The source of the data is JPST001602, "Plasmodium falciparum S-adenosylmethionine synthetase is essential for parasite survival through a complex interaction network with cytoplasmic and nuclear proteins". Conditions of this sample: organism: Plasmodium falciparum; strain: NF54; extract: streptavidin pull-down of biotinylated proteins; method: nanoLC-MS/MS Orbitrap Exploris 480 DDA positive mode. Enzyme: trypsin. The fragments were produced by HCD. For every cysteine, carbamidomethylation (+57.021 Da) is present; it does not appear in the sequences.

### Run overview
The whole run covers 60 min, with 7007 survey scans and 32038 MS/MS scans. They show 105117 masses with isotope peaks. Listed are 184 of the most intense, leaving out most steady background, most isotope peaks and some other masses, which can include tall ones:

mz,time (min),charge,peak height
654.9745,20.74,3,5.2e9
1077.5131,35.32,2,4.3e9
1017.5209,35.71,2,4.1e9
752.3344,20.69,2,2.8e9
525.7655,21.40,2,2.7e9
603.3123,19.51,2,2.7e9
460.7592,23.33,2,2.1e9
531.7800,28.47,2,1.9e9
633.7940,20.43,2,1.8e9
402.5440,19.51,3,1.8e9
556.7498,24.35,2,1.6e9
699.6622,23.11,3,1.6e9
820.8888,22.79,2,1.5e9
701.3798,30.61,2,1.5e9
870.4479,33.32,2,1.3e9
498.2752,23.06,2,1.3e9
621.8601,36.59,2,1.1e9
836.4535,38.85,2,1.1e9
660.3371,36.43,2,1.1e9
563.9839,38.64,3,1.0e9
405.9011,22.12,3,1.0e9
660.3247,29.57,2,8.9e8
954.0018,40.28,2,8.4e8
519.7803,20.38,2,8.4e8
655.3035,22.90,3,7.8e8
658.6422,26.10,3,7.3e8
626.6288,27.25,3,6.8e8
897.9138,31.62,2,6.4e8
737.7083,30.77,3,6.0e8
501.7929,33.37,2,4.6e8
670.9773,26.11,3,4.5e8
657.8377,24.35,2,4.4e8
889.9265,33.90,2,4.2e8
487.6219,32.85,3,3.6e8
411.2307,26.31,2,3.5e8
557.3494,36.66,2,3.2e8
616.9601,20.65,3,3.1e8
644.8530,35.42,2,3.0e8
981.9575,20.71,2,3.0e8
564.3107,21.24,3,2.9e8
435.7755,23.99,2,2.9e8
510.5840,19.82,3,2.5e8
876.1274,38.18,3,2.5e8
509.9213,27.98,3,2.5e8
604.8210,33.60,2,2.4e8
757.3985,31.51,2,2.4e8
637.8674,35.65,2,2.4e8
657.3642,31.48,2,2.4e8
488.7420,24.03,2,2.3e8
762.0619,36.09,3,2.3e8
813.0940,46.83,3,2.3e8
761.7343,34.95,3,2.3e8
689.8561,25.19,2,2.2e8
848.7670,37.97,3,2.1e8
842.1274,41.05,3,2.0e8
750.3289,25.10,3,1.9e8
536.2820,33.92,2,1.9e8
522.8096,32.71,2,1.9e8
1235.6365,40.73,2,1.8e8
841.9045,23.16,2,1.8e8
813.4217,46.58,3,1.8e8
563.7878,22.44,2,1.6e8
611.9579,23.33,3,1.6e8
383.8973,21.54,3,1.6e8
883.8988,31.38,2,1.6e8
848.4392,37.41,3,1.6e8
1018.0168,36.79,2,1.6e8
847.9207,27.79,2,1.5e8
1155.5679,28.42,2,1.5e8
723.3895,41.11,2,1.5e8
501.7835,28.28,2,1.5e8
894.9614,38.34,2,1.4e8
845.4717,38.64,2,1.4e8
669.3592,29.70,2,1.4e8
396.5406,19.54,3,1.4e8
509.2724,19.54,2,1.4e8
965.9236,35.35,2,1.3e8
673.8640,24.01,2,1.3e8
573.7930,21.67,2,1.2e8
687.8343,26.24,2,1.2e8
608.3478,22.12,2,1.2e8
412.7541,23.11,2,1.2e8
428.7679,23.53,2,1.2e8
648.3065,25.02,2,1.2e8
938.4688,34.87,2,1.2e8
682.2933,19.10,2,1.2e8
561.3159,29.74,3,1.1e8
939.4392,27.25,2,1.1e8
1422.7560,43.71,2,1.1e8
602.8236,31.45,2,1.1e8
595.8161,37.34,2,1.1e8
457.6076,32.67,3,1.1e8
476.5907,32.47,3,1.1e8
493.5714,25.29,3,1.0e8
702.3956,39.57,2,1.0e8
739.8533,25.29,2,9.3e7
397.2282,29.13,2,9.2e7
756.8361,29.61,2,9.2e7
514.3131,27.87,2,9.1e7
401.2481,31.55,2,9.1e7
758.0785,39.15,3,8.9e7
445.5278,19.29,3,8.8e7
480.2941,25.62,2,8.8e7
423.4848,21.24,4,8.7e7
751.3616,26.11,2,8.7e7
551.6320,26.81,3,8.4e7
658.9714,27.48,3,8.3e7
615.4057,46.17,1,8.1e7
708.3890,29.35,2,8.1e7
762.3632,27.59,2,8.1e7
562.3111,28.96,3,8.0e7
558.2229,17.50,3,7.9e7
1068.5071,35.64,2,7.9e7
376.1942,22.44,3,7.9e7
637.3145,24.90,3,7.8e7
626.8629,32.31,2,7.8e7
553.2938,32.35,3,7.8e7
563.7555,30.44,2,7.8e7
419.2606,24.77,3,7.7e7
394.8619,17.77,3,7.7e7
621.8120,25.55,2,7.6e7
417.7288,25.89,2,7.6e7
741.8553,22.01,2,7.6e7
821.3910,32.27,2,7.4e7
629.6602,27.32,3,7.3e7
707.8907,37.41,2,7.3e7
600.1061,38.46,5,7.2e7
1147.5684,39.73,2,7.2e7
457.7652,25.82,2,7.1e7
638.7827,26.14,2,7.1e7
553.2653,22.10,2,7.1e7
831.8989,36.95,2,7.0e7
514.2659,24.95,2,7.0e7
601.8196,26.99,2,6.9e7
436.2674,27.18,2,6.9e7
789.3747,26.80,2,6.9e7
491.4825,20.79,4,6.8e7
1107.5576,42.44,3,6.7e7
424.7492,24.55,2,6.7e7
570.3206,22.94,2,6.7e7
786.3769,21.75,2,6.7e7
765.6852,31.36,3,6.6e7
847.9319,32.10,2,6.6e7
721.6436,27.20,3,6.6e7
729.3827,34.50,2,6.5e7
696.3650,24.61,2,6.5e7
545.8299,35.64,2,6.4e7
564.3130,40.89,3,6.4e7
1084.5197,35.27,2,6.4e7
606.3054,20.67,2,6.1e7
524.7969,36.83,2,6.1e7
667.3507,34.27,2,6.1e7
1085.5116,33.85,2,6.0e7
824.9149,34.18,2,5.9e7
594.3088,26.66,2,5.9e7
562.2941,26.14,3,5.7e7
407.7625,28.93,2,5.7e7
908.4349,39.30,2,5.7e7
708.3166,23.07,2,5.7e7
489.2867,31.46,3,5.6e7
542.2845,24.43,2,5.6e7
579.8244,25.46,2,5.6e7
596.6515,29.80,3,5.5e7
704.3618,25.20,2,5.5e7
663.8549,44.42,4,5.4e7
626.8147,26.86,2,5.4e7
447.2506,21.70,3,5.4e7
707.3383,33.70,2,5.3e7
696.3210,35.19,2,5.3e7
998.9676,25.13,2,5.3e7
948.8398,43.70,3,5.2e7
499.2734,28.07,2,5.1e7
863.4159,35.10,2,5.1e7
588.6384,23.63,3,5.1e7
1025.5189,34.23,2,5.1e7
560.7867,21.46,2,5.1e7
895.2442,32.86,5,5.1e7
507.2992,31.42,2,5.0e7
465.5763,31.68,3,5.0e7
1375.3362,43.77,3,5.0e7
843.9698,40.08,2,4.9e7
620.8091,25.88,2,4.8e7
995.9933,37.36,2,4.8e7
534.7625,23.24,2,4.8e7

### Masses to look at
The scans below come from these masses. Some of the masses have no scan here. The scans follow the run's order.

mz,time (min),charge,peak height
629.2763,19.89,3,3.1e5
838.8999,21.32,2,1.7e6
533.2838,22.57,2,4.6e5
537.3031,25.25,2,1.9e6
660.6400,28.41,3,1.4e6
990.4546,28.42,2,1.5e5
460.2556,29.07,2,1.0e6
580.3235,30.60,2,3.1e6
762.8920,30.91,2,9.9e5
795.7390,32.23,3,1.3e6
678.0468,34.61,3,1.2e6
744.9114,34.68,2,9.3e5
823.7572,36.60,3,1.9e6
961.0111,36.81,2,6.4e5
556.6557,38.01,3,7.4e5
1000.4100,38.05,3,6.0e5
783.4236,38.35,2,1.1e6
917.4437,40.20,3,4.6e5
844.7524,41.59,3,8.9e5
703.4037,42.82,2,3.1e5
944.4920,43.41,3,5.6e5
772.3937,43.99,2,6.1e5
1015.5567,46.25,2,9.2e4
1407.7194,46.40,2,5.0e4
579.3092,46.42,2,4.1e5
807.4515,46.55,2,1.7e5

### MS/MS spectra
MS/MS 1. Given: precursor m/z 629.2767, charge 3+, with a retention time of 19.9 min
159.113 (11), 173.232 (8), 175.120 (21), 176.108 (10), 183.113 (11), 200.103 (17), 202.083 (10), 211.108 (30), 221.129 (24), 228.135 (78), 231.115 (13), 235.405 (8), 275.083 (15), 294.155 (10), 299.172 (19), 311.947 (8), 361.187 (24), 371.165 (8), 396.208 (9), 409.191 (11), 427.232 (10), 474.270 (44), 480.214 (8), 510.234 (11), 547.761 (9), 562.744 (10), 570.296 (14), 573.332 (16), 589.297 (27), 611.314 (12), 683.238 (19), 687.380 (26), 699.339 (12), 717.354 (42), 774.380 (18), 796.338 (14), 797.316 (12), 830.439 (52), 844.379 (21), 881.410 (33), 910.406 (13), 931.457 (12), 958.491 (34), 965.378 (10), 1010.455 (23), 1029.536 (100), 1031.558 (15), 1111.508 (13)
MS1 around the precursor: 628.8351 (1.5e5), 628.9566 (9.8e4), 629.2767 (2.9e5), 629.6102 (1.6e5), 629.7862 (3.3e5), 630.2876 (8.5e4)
Likeliest peptide: SDNHDNINCENVIGER - probable
Fragment annotation:
474.270  y4
687.380  y6
361.187  y3
175.120  y1
683.238  b6
573.332  y5
796.338  b7
480.214  y8-NH3 2+

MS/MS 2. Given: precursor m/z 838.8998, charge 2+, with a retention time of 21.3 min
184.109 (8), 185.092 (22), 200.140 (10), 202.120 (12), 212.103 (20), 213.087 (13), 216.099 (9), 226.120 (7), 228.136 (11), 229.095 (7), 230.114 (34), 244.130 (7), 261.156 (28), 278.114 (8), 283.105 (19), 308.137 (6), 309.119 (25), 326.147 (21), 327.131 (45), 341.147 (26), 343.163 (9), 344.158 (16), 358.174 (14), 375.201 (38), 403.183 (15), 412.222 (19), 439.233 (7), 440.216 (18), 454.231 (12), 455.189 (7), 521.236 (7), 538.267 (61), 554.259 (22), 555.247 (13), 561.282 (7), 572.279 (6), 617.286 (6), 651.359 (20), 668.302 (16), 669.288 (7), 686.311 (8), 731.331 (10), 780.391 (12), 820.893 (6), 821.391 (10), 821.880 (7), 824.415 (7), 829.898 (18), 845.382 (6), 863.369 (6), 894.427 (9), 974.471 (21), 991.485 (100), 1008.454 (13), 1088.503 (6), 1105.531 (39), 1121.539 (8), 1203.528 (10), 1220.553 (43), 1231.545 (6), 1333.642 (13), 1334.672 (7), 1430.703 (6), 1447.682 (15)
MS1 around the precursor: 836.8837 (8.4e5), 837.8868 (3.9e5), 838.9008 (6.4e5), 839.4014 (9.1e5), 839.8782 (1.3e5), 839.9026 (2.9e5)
Likeliest peptide: QTNLDNPNEIYNNK - secure
Fragment annotation:
991.485  y8
538.267  y4
327.131  b3-NH3
1220.553  y10
1105.531  y9
375.201  y3
230.114  b2
261.156  y2
341.147  internal PNE
554.259  b5-H2O
974.471  y8-NH3
326.147  b3-H2O
212.103  b2-H2O
440.216  b4-NH3
829.898  p-H2O 2+
668.302  b6-H2O
344.158  b3
1447.682  y12
358.174  y3-NH3
555.247  b5-NH3
213.087  b2-NH3
1333.642  y11
454.231  internal PNEI
202.120  a2
780.391  y6
228.136  internal NL
1203.528  y10-NH3
200.140  internal NL-CO
894.427  y7
216.099  internal TN
343.163  internal NLD
686.311  b6
278.114  internal YN
244.130  y2-NH3
521.236  y4-NH3
455.189  internal NPNE
669.288  b6-NH3
439.233  b4-H2O
229.095  internal NN
1088.503  y9-NH3

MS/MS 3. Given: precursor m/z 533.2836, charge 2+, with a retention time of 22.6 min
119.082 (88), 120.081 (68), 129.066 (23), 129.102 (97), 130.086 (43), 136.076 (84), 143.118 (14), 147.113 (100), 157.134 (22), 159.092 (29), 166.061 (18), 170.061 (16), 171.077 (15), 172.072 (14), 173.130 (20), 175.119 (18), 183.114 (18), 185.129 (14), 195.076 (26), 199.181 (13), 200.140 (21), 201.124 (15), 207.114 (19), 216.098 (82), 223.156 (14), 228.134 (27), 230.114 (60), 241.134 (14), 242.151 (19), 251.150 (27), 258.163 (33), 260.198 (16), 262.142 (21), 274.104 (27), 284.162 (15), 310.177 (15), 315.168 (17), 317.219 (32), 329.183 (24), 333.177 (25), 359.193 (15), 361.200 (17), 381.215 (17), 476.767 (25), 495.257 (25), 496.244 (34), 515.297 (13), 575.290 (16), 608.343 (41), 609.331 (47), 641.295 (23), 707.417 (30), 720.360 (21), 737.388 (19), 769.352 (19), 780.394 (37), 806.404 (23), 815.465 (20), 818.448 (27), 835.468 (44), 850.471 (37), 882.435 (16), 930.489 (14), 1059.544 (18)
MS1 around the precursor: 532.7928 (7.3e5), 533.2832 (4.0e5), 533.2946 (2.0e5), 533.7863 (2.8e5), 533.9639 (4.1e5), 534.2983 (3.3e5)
Likeliest peptide: TNLQLYADK - secure
Fragment annotation:
147.113  y1
129.102  y1-H2O
136.076  imm Y
216.098  b2
609.331  y5
130.086  y1-NH3
850.471  y7
496.244  y4
333.177  y3
329.183  b3
720.360  y6-NH3
262.142  y2
737.388  y6
315.168  y3-H2O

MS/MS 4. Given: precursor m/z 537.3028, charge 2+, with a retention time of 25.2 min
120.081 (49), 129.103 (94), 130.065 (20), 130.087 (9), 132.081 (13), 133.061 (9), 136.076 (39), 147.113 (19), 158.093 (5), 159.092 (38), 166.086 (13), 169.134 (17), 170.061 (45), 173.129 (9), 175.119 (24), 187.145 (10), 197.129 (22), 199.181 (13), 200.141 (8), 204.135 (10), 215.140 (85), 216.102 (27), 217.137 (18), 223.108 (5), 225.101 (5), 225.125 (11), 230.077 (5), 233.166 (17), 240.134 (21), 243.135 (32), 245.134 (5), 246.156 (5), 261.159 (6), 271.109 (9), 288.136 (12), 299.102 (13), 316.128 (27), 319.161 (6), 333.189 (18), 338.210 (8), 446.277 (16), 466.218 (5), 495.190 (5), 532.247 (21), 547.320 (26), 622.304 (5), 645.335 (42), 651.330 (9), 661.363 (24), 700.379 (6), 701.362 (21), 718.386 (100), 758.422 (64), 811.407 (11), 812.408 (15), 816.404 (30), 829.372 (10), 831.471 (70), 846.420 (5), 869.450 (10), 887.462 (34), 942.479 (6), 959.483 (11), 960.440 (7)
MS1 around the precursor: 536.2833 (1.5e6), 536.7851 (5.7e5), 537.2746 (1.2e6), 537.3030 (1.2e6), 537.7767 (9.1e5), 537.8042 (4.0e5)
Likeliest peptide: ELLGNTLSAR - secure
Fragment annotation:
718.386  y7
215.140  a2
831.471  y8
243.135  b2
547.320  y5
661.363  y6
175.119  y1
701.362  y7-NH3
333.189  y3
446.277  y4
225.125  b2-H2O
338.210  b3-H2O
700.379  y7-H2O
246.156  y2
158.093  y1-NH3

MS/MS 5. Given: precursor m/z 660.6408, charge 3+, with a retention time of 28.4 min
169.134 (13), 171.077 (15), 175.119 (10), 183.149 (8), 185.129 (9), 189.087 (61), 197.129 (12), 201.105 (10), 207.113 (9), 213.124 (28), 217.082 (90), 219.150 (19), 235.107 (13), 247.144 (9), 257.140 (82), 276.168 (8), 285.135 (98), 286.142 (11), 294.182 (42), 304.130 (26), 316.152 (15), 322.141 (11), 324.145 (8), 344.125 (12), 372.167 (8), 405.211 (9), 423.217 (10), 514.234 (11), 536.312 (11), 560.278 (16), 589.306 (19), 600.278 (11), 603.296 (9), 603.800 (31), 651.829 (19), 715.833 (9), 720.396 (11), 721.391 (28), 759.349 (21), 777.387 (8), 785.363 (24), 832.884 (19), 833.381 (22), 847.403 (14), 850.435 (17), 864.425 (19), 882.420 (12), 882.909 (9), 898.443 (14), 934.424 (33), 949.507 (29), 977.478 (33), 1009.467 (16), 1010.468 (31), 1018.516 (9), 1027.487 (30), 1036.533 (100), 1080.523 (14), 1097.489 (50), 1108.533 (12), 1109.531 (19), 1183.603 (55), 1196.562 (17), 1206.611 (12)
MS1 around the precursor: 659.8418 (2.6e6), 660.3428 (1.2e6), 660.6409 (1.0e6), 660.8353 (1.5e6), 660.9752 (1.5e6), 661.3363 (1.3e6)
Likeliest peptide: SEVFSSFVYSNAEDRDK - secure
Fragment annotation:
217.082  b2
189.087  a2
1097.489  y9
934.424  y8
304.130  internal FSS-H2O
833.381  y14 2+ isotope
759.349  y13 2+
832.884  y14 2+
1196.562  y10
316.152  b3
882.420  y15 2+
322.141  internal FSS
715.833  y12 2+
Looks chimeric with: HFSVEGQLEFK (2+, m/z 660.84): b2 285.135, y2 294.182, b3 372.167, y4 536.312, b5 600.278, y6 721.391, b7 785.363, y7 850.435, b8 898.443, y8 949.507, b9 1027.487, y9 1036.533, y10 1183.603

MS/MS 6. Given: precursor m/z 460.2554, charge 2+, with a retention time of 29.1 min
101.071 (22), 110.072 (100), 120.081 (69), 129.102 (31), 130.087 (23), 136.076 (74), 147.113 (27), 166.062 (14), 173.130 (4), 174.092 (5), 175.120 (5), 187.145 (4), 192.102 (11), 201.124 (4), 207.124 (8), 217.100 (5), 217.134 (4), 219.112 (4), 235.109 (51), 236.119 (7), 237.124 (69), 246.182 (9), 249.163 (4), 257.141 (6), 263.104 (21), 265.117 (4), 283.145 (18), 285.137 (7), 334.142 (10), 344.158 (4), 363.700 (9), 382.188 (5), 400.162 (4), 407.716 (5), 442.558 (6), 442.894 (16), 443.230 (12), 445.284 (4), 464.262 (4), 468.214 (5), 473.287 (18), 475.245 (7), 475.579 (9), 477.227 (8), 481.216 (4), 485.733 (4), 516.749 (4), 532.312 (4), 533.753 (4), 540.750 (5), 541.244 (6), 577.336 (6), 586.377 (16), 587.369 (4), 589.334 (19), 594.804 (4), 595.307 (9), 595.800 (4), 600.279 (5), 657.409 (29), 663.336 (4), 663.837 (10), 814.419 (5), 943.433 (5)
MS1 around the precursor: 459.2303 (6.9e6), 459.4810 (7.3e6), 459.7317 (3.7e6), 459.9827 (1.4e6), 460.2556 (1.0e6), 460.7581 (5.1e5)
Likeliest peptide: DFALINAR - probable
Fragment annotation:
120.081  imm F
235.109  a2
657.409  y6
263.104  b2
473.287  y4
586.377  y5
334.142  b3
175.120  y1
445.284  internal FALI

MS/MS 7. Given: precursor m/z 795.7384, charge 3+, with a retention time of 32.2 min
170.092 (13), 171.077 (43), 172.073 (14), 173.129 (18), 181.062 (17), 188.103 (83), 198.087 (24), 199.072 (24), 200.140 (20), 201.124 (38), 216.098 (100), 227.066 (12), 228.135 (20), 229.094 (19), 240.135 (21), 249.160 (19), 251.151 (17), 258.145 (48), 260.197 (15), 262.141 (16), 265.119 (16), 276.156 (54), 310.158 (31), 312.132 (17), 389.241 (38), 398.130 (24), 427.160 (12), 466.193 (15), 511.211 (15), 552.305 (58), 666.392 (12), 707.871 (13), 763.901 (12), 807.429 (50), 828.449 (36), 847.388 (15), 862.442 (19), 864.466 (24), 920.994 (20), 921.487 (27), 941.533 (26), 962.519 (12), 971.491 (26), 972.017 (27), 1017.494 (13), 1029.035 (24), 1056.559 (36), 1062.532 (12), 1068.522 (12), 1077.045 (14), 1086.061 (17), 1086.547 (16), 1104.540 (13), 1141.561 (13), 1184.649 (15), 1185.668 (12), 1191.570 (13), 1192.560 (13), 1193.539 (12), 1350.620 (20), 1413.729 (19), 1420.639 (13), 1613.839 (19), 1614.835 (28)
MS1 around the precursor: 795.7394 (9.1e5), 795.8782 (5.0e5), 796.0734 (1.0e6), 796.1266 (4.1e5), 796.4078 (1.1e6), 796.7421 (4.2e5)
Likeliest peptide: NTNNTNISLNDKDIYIYIEK - secure
Fragment annotation:
216.098  b2
188.103  a2
552.305  y4
276.156  y2
807.429  y13 2+
258.145  y2-H2O
201.124  internal IS
389.241  y3
828.449  y6
1056.559  y8
1614.835  y13 isotope
921.487  y15 2+ isotope
941.533  y7
199.072  b2-NH3
198.087  b2-H2O
228.135  internal NI
200.140  internal NI-CO
920.994  y15 2+
229.094  internal NN
1613.839  y13
1413.729  y11
173.129  internal IS-CO
312.132  b3-H2O
1184.649  y9
1077.045  y18-NH3 2+
1068.522  b10-H2O
763.901  y12 2+
427.160  b4-NH3
962.519  y16-H2O 2+

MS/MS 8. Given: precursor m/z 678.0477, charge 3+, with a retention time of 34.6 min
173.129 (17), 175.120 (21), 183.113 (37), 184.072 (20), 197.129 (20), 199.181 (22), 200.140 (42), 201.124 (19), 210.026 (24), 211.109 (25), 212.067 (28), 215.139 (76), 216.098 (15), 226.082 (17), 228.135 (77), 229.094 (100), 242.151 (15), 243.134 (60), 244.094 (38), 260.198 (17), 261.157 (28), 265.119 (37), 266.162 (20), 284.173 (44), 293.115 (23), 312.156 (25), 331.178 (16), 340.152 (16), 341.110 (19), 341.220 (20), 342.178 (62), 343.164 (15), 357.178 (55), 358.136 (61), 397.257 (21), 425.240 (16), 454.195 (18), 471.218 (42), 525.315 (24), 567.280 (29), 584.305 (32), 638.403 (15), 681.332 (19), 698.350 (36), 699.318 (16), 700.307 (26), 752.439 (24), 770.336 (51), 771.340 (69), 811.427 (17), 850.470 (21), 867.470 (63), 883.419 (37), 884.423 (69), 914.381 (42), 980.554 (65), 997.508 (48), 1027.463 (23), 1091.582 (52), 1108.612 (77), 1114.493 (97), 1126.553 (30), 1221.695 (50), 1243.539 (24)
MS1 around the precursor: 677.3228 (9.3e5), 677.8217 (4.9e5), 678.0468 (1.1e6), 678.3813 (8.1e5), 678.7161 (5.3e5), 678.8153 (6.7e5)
Likeliest peptide: INEINNLIQIDNIQIHK - secure
Fragment annotation:
228.135  b2
1108.612  y9
980.554  y8
867.470  y7
342.178  internal INN
357.178  b3
1091.582  y9-NH3
1221.695  y10
284.173  y2
471.218  internal NEIN
200.140  a2
698.350  b6
584.305  b5
567.280  b5-NH3
211.109  b2-NH3
525.315  y4
752.439  y6
397.257  y3
266.162  y2-H2O
341.220  internal NLI
811.427  b7
340.152  b3-NH3
638.403  y5
343.164  internal IDN

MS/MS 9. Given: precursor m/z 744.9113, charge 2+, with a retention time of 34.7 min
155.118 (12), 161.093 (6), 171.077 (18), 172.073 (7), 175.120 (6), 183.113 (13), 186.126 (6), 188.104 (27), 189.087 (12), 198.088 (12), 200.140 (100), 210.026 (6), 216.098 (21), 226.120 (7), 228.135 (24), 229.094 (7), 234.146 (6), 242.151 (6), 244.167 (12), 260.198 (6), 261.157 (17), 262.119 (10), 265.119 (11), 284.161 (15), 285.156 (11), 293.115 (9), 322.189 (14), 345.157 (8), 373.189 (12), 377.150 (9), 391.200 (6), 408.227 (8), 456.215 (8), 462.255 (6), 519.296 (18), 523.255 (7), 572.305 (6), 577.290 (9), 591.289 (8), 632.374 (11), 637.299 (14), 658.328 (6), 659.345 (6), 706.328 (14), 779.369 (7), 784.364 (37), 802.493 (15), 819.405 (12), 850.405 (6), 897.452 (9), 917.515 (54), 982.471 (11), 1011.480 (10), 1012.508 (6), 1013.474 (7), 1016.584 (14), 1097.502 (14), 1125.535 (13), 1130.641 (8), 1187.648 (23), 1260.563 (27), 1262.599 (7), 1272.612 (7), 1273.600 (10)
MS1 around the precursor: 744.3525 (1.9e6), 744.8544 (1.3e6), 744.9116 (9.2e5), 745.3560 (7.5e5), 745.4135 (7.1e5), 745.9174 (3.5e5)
Likeliest peptide: STIGNVN[+0.9840]GIICVLK - secure
Fragment annotation:
917.515  y8
1187.648  y11
171.077  b2-H2O
519.296  y4
284.161  b3-H2O
802.493  y7
1016.584  y9
373.189  internal ICV
189.087  b2
632.374  y5
285.156  internal IGN
1130.641  y10
456.215  b5-NH3
572.305  b6
161.093  a2
260.198  y2

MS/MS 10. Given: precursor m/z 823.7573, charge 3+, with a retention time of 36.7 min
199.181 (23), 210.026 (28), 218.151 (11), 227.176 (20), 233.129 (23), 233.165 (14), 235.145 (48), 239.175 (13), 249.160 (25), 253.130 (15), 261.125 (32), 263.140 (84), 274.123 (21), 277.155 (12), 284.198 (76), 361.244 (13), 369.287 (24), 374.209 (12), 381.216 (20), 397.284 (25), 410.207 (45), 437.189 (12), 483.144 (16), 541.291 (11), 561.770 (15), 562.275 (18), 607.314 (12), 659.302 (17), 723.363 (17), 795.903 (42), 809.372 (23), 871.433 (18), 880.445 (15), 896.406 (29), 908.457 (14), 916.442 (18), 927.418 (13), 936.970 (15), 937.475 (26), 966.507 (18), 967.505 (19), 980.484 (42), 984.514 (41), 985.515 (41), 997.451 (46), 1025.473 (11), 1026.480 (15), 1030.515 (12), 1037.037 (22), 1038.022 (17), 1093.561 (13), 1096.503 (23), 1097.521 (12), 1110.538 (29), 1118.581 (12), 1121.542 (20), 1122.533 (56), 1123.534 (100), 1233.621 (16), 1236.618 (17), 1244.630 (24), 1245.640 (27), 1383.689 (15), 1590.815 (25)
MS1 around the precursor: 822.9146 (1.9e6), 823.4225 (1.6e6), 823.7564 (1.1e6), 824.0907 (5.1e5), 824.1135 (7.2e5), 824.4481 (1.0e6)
Likeliest peptide: YIEVHQTLPYILTSSDDMTIK with an M+2 precursor - secure
Fragment annotation:
997.451  y9
985.515  b8 isotope
984.514  b8
1110.538  y10
896.406  y8
1245.640  b10 isotope
249.160  a2
1244.630  b10
809.372  y7
967.505  b8-H2O isotope
871.433  b7
966.507  b8-H2O
361.244  y3
374.209  internal LPY
277.155  b2
607.314  y5
541.291  b9 2+

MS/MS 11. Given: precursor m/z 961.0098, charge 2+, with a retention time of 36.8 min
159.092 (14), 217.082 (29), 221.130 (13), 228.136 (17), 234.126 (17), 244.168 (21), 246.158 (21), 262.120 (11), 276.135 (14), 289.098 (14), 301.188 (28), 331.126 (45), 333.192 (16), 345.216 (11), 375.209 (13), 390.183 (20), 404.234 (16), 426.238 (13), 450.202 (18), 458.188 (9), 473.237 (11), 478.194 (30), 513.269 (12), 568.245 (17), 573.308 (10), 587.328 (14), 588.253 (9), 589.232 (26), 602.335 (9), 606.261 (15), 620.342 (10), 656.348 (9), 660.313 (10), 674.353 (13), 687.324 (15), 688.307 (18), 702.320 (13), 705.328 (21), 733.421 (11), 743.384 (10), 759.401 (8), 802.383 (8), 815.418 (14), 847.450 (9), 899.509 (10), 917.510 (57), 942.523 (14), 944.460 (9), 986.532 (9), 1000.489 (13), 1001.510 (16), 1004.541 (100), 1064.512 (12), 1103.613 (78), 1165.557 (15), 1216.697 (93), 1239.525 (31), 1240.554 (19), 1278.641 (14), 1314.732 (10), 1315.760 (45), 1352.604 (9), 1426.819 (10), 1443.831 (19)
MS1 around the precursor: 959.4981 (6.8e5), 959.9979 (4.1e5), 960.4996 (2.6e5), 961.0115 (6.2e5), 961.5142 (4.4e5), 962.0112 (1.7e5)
Likeliest peptide: SENFQVIVSPSLQFTPK - secure
Fragment annotation:
1004.541  y9
1216.697  y11
1103.613  y10
917.510  y8
1315.760  y12
331.126  b3
478.194  b4
217.082  b2
589.232  b5-NH3
244.168  y2
705.328  b6
1443.831  y13
450.202  a4
688.307  b6-NH3
234.126  internal NF-CO
228.136  internal QV
606.261  b5
276.135  internal FQ
674.353  internal PSLQFT
426.238  internal PSLQ
262.120  internal NF
345.216  y3
733.421  y6
1426.819  y13-NH3
899.509  y8-H2O
620.342  y5
573.308  internal PSLQF
986.532  y9-H2O
588.253  b5-H2O
602.335  y5-H2O

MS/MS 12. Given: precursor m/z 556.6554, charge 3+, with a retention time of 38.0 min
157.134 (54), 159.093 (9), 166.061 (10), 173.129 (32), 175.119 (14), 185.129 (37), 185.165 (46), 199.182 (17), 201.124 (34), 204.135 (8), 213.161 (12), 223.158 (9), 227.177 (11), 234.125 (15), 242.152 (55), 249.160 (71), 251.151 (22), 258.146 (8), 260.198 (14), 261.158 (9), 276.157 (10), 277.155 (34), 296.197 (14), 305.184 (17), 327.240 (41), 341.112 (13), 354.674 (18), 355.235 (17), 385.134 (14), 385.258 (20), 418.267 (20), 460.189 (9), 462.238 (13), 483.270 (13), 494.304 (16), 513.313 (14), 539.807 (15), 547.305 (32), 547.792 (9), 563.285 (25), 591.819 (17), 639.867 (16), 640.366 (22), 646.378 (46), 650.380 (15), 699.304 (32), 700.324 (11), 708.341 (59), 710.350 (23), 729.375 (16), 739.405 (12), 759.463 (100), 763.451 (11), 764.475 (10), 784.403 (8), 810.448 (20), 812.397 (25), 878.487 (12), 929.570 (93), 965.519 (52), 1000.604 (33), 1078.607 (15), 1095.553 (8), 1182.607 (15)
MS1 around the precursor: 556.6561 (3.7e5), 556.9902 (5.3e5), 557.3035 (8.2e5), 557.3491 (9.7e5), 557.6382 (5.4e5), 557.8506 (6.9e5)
Likeliest peptide: YLISLISDLHQPLR - secure
Fragment annotation:
249.160  a2
965.519  y8
277.155  b2
640.366  y11 2+ isotope
385.258  y3
639.867  y11 2+
650.380  y5
539.807  y9 2+
1078.607  y9
175.119  y1
513.313  y4
483.270  y8 2+
878.487  y7
763.451  y6
Looks chimeric with: LAGILVELTGK (2+, m/z 557.35): b2 185.129, y2 204.135, b3 242.152, y3 305.184, b4 355.235, y4 418.267, y6 646.378, y7 759.463, y9 929.570, y10 1000.604

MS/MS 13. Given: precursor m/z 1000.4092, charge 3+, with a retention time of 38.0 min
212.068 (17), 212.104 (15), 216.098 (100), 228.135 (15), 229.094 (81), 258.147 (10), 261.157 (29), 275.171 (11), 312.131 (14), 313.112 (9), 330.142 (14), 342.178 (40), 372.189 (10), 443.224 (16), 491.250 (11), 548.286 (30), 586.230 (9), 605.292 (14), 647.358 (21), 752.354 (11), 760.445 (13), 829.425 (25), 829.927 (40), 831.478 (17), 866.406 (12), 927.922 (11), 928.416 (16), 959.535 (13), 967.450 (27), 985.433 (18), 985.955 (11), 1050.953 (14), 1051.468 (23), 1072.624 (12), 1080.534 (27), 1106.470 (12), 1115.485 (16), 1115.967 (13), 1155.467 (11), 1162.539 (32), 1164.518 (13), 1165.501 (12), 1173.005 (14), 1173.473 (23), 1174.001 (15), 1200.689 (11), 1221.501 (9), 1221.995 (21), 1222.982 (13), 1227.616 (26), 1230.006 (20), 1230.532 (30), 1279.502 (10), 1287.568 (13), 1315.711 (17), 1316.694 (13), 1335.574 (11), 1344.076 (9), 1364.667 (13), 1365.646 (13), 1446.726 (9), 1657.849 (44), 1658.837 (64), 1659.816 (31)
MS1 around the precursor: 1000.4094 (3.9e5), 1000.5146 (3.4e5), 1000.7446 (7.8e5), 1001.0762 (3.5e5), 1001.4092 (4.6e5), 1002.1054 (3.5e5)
Likeliest peptide: none found

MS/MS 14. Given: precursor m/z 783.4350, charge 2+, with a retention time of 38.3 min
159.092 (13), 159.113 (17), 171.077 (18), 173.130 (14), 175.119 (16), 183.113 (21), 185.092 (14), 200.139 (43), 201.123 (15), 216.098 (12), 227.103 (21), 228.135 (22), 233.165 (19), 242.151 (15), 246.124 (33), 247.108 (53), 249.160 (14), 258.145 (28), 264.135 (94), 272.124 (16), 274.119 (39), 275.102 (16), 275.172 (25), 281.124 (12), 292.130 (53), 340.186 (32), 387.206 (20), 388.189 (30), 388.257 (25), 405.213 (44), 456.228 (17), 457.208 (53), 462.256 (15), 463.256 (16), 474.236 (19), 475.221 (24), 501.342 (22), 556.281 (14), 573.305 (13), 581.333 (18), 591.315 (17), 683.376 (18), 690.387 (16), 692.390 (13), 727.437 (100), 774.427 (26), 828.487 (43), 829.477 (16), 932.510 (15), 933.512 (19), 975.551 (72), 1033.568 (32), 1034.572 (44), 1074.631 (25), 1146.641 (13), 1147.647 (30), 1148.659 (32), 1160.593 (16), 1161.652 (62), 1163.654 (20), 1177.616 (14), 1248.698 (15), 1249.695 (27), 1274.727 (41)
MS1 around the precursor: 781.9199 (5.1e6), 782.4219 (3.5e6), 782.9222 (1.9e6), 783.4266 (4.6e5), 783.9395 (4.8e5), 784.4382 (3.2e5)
Likeliest peptide: QYLSVFTPELLQK - secure
Fragment annotation:
727.437  y6
264.135  a2
975.551  y8
1161.652  y10
292.130  b2
405.213  b3
828.487  y7
1274.727  y11
274.119  b2-H2O
340.186  internal PEL
388.189  b3-NH3
258.145  y2-NH3
774.427  p-H2O 2+
388.257  y3
275.172  y2
1074.631  y9
475.221  b4-NH3
501.342  y4
183.113  internal LS-H2O
227.103  internal PE
387.206  b3-H2O
474.236  b4-H2O
581.333  y10 2+
591.315  b5
1160.593  b10-H2O
275.102  b2-NH3
463.256  internal YLSV
201.123  internal LS
242.151  internal LQ
173.130  internal LS-CO
573.305  b5-H2O

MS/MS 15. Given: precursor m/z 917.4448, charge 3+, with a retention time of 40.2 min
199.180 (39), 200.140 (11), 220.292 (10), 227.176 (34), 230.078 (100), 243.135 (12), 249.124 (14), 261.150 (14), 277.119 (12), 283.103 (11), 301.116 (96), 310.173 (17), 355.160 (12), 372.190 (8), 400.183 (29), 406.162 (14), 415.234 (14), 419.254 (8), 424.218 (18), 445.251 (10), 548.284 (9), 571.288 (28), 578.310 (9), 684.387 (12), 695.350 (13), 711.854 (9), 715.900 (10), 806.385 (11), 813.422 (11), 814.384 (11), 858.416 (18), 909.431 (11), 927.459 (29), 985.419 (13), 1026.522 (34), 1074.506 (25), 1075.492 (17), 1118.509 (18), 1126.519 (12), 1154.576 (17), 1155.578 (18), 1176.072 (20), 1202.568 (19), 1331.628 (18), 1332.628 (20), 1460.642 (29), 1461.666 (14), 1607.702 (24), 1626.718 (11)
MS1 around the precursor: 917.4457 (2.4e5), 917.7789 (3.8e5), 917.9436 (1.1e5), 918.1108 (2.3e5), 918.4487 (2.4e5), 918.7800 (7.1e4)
Likeliest peptide: N[+0.9840]NAVVGNIGHFDDEIQVNELFNYK - uncertain; or NN[+0.9840]AVVGNIGHFDDEIQVNELFNYK - uncertain
The site of the modification is ambiguous.
Fragment annotation, assuming the first:
230.078  b2
301.116  b3
1026.522  y8
400.183  b4
927.459  y7
571.288  y4
1176.072  y20 2+
424.218  y3
1155.578  y9 isotope
310.173  y2
1154.576  y9
1126.519  y19 2+
243.135  internal EI
283.103  b3-H2O
909.431  y7-H2O
813.422  y6
372.190  a4

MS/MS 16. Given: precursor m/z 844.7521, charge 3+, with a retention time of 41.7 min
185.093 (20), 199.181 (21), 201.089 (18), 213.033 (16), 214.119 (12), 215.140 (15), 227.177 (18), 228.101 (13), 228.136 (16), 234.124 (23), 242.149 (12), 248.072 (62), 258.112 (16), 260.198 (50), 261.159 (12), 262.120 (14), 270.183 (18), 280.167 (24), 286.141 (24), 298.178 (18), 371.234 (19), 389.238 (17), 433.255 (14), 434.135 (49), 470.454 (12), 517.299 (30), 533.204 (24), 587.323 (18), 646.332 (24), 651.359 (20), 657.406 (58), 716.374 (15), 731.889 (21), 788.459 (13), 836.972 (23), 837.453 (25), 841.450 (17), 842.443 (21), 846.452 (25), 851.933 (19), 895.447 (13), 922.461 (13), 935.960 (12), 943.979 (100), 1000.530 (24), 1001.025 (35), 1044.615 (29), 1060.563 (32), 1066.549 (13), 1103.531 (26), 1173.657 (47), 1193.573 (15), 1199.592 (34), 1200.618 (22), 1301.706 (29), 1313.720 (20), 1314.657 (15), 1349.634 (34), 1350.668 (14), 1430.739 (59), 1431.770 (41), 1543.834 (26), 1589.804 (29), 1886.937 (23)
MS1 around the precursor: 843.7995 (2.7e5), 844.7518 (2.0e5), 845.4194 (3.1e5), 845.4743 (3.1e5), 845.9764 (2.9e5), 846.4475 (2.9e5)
Likeliest peptide: SCADVIPSIYNIDKDQFMFLR - probable
Fragment annotation:
943.979  y15 2+
248.072  b2
434.135  b4
1001.025  y16 2+ isotope
1199.592  y9
1589.804  y12
533.204  b5
280.167  internal IPS-H2O
1000.530  y16 2+
286.141  internal ADV
1886.937  y15
851.933  y13 2+
298.178  internal IPS
841.450  y6
895.447  y14 2+
1066.549  y8-H2O

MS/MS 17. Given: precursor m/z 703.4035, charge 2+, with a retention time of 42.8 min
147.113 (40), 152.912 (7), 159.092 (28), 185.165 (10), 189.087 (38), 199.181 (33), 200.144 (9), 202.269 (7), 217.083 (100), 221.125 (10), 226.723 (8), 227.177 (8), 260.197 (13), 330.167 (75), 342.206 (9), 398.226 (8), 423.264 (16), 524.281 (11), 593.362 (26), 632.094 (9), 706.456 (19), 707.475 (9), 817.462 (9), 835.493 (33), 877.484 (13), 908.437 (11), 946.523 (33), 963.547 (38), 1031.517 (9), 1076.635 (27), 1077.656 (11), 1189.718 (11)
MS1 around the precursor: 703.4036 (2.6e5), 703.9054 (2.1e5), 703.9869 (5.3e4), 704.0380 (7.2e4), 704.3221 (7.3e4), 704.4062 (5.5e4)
Likeliest peptide: SELLQELGLYLK - secure
Fragment annotation:
217.083  b2
330.167  b3
147.113  y1
189.087  a2
963.547  y8
835.493  y7
199.181  internal LL-CO
946.523  y8-NH3
1076.635  y9
593.362  y5
706.456  y6
423.264  y3
260.197  y2
1189.718  y10
227.177  internal LL

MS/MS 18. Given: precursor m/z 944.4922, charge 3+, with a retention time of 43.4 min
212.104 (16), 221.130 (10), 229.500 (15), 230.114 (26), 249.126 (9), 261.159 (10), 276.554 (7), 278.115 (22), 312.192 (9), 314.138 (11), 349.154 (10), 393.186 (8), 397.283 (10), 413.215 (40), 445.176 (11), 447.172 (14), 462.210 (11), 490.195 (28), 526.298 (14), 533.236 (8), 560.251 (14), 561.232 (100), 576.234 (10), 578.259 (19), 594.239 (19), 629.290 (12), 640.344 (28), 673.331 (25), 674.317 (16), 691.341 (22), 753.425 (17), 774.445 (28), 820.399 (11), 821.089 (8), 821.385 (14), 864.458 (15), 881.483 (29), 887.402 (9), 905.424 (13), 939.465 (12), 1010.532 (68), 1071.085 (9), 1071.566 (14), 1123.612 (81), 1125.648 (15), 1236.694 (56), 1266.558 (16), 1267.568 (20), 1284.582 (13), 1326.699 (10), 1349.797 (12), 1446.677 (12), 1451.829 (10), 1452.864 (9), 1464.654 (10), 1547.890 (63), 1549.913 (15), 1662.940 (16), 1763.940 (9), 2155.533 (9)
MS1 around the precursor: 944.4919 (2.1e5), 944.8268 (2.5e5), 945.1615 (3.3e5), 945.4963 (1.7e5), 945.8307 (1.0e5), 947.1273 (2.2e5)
Likeliest peptide: QTYNAIFTETDPTLLLEQLNIHEK - secure
Fragment annotation:
561.232  b5-NH3
1123.612  y9
1010.532  y8
1547.890  y13
1236.694  y10
413.215  y3
881.483  y7
774.445  y13 2+
490.195  b4-NH3
640.344  y5
230.114  b2
673.331  b6-H2O
278.115  internal YN
691.341  b6
1267.568  b11-NH3
578.259  b5
753.425  y6
212.104  b2-H2O
1266.558  b11-H2O
674.317  b6-NH3
864.458  y7-NH3
821.385  b7-NH3
560.251  b5-H2O
447.172  internal TETD
526.298  y4
1284.582  b11
1349.797  y11
939.465  b8
820.399  b7-H2O
314.138  internal TDP
349.154  internal YNA
1464.654  b13-H2O
261.159  internal IF
221.130  internal FT-CO
1763.940  y15
312.192  internal PTL
249.126  internal FT

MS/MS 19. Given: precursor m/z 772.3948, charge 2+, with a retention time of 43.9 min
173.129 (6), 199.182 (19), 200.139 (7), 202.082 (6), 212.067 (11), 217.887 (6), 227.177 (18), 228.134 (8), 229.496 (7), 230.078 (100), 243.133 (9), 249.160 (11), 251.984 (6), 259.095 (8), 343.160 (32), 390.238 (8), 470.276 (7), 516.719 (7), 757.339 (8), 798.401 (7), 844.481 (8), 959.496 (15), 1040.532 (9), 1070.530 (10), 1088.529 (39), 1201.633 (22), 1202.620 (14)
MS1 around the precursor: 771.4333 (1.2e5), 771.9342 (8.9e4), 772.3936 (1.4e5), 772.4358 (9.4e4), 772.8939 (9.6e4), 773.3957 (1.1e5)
Likeliest peptide: DNIIEDFINHVSK - secure
Fragment annotation:
230.078  b2
1088.529  y9
343.160  b3
1201.633  y10
199.182  internal II-CO
227.177  internal II
959.496  y8
212.067  b2-H2O
1070.530  y9-H2O
243.133  internal IE
228.134  internal NI
844.481  y7
200.139  internal NI-CO
470.276  y4
202.082  a2

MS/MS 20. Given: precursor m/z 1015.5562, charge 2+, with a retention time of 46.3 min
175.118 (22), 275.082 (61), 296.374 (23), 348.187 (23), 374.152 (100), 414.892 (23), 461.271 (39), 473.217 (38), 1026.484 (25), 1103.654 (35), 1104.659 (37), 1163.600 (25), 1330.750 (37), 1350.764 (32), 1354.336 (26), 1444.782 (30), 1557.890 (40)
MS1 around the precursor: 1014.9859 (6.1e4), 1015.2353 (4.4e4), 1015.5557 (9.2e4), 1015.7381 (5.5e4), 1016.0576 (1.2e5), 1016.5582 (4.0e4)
Likeliest peptide: CNVVLNNLISSIEIINSK - probable
Fragment annotation:
374.152  b3
275.082  b2
1557.890  y14
461.271  y4
473.217  b4
1330.750  y12
1444.782  y13
348.187  y3

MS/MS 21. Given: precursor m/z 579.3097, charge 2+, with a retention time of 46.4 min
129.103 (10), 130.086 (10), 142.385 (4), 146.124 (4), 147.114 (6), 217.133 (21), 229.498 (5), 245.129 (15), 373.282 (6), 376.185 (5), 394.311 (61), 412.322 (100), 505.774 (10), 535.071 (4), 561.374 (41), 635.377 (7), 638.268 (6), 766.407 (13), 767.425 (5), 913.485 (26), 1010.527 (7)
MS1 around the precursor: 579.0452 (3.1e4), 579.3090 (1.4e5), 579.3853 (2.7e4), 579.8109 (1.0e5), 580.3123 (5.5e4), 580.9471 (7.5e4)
Likeliest peptide: FPFMFDLLK - secure
Fragment annotation:
913.485  y7
217.133  a2
245.129  b2
766.407  y6
130.086  y1-NH3
505.774  y8 2+
129.103  y1-H2O
635.377  y5
1010.527  y8
373.282  y3
147.114  y1
638.268  internal PFMFD
376.185  internal FDL

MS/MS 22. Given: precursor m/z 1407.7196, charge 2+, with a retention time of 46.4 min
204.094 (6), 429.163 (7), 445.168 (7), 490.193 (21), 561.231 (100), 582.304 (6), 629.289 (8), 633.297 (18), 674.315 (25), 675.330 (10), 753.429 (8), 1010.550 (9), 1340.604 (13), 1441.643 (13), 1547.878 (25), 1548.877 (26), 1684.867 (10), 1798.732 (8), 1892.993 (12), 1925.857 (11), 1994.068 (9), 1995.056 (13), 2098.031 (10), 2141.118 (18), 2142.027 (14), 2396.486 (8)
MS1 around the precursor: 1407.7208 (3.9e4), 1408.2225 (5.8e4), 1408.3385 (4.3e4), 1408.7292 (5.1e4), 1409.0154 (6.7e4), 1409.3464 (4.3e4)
Against scan 18, this peptide measures about 17.03 Da lighter. Shared peaks include that scan's y6 and y13. Moved by the same mass: that scan's b5 to 561.231, b6 to 674.315.
Likeliest peptide: [-17.0265]-QTYNAIFTETDPTLLLEQLNIHEK - probable
Fragment annotation:
561.231  b5
1548.877  y13 isotope
1547.878  y13
674.315  b6
490.193  b4
2141.118  y18
1892.993  y16
753.429  y6

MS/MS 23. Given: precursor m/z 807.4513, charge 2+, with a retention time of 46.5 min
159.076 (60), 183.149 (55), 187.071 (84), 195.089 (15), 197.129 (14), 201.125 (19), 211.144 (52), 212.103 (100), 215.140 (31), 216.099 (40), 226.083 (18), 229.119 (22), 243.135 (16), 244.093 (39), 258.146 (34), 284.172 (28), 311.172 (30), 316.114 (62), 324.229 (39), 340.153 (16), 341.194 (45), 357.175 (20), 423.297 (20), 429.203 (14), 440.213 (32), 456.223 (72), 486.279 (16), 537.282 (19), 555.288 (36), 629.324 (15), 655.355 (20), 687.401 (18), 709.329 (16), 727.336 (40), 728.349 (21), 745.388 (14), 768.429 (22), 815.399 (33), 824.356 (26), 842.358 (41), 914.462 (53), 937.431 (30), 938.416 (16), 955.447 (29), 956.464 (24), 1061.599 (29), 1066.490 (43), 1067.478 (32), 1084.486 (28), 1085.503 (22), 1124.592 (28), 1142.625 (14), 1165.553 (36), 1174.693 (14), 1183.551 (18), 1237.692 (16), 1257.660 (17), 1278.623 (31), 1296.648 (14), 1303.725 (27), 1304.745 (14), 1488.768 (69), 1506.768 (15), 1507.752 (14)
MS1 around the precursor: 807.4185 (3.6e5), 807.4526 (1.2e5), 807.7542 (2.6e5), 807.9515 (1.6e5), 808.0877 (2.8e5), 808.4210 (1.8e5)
Likeliest peptide: PNVEIFNIAENLLK - favoured
Fragment annotation:
212.103  b2
440.213  b4
311.172  b3
1061.599  y9
1303.725  y11
687.401  y6
1174.693  y10

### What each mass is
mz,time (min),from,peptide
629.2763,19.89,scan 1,SDNHDNINCENVIGER
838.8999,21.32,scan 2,QTNLDNPNEIYNNK
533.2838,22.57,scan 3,TNLQLYADK
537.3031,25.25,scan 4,ELLGNTLSAR
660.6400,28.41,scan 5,SEVFSSFVYSNAEDRDK
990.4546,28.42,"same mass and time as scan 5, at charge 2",SEVFSSFVYSNAEDRDK
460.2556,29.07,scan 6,DFALINAR
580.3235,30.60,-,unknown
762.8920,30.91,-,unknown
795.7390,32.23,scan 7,NTNNTNISLNDKDIYIYIEK
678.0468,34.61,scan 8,INEINNLIQIDNIQIHK
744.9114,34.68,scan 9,STIGNVN[+0.9840]GIICVLK
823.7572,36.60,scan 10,YIEVHQTLPYILTSSDDMTIK with an M+2 precursor
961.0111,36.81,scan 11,SENFQVIVSPSLQFTPK
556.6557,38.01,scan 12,YLISLISDLHQPLR
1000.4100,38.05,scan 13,unknown
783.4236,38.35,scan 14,QYLSVFTPELLQK
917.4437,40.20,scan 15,N[+0.9840]NAVVGNIGHFDDEIQVNELFNYK (site uncertain)
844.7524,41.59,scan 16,SCADVIPSIYNIDKDQFMFLR
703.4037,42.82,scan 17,SELLQELGLYLK
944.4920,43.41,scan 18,QTYNAIFTETDPTLLLEQLNIHEK
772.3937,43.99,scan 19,DNIIEDFINHVSK
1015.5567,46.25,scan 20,CNVVLNNLISSIEIINSK
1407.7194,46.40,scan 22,[-17.0265]-QTYNAIFTETDPTLLLEQLNIHEK
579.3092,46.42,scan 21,FPFMFDLLK
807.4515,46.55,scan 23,PNVEIFNIAENLLK (uncertain)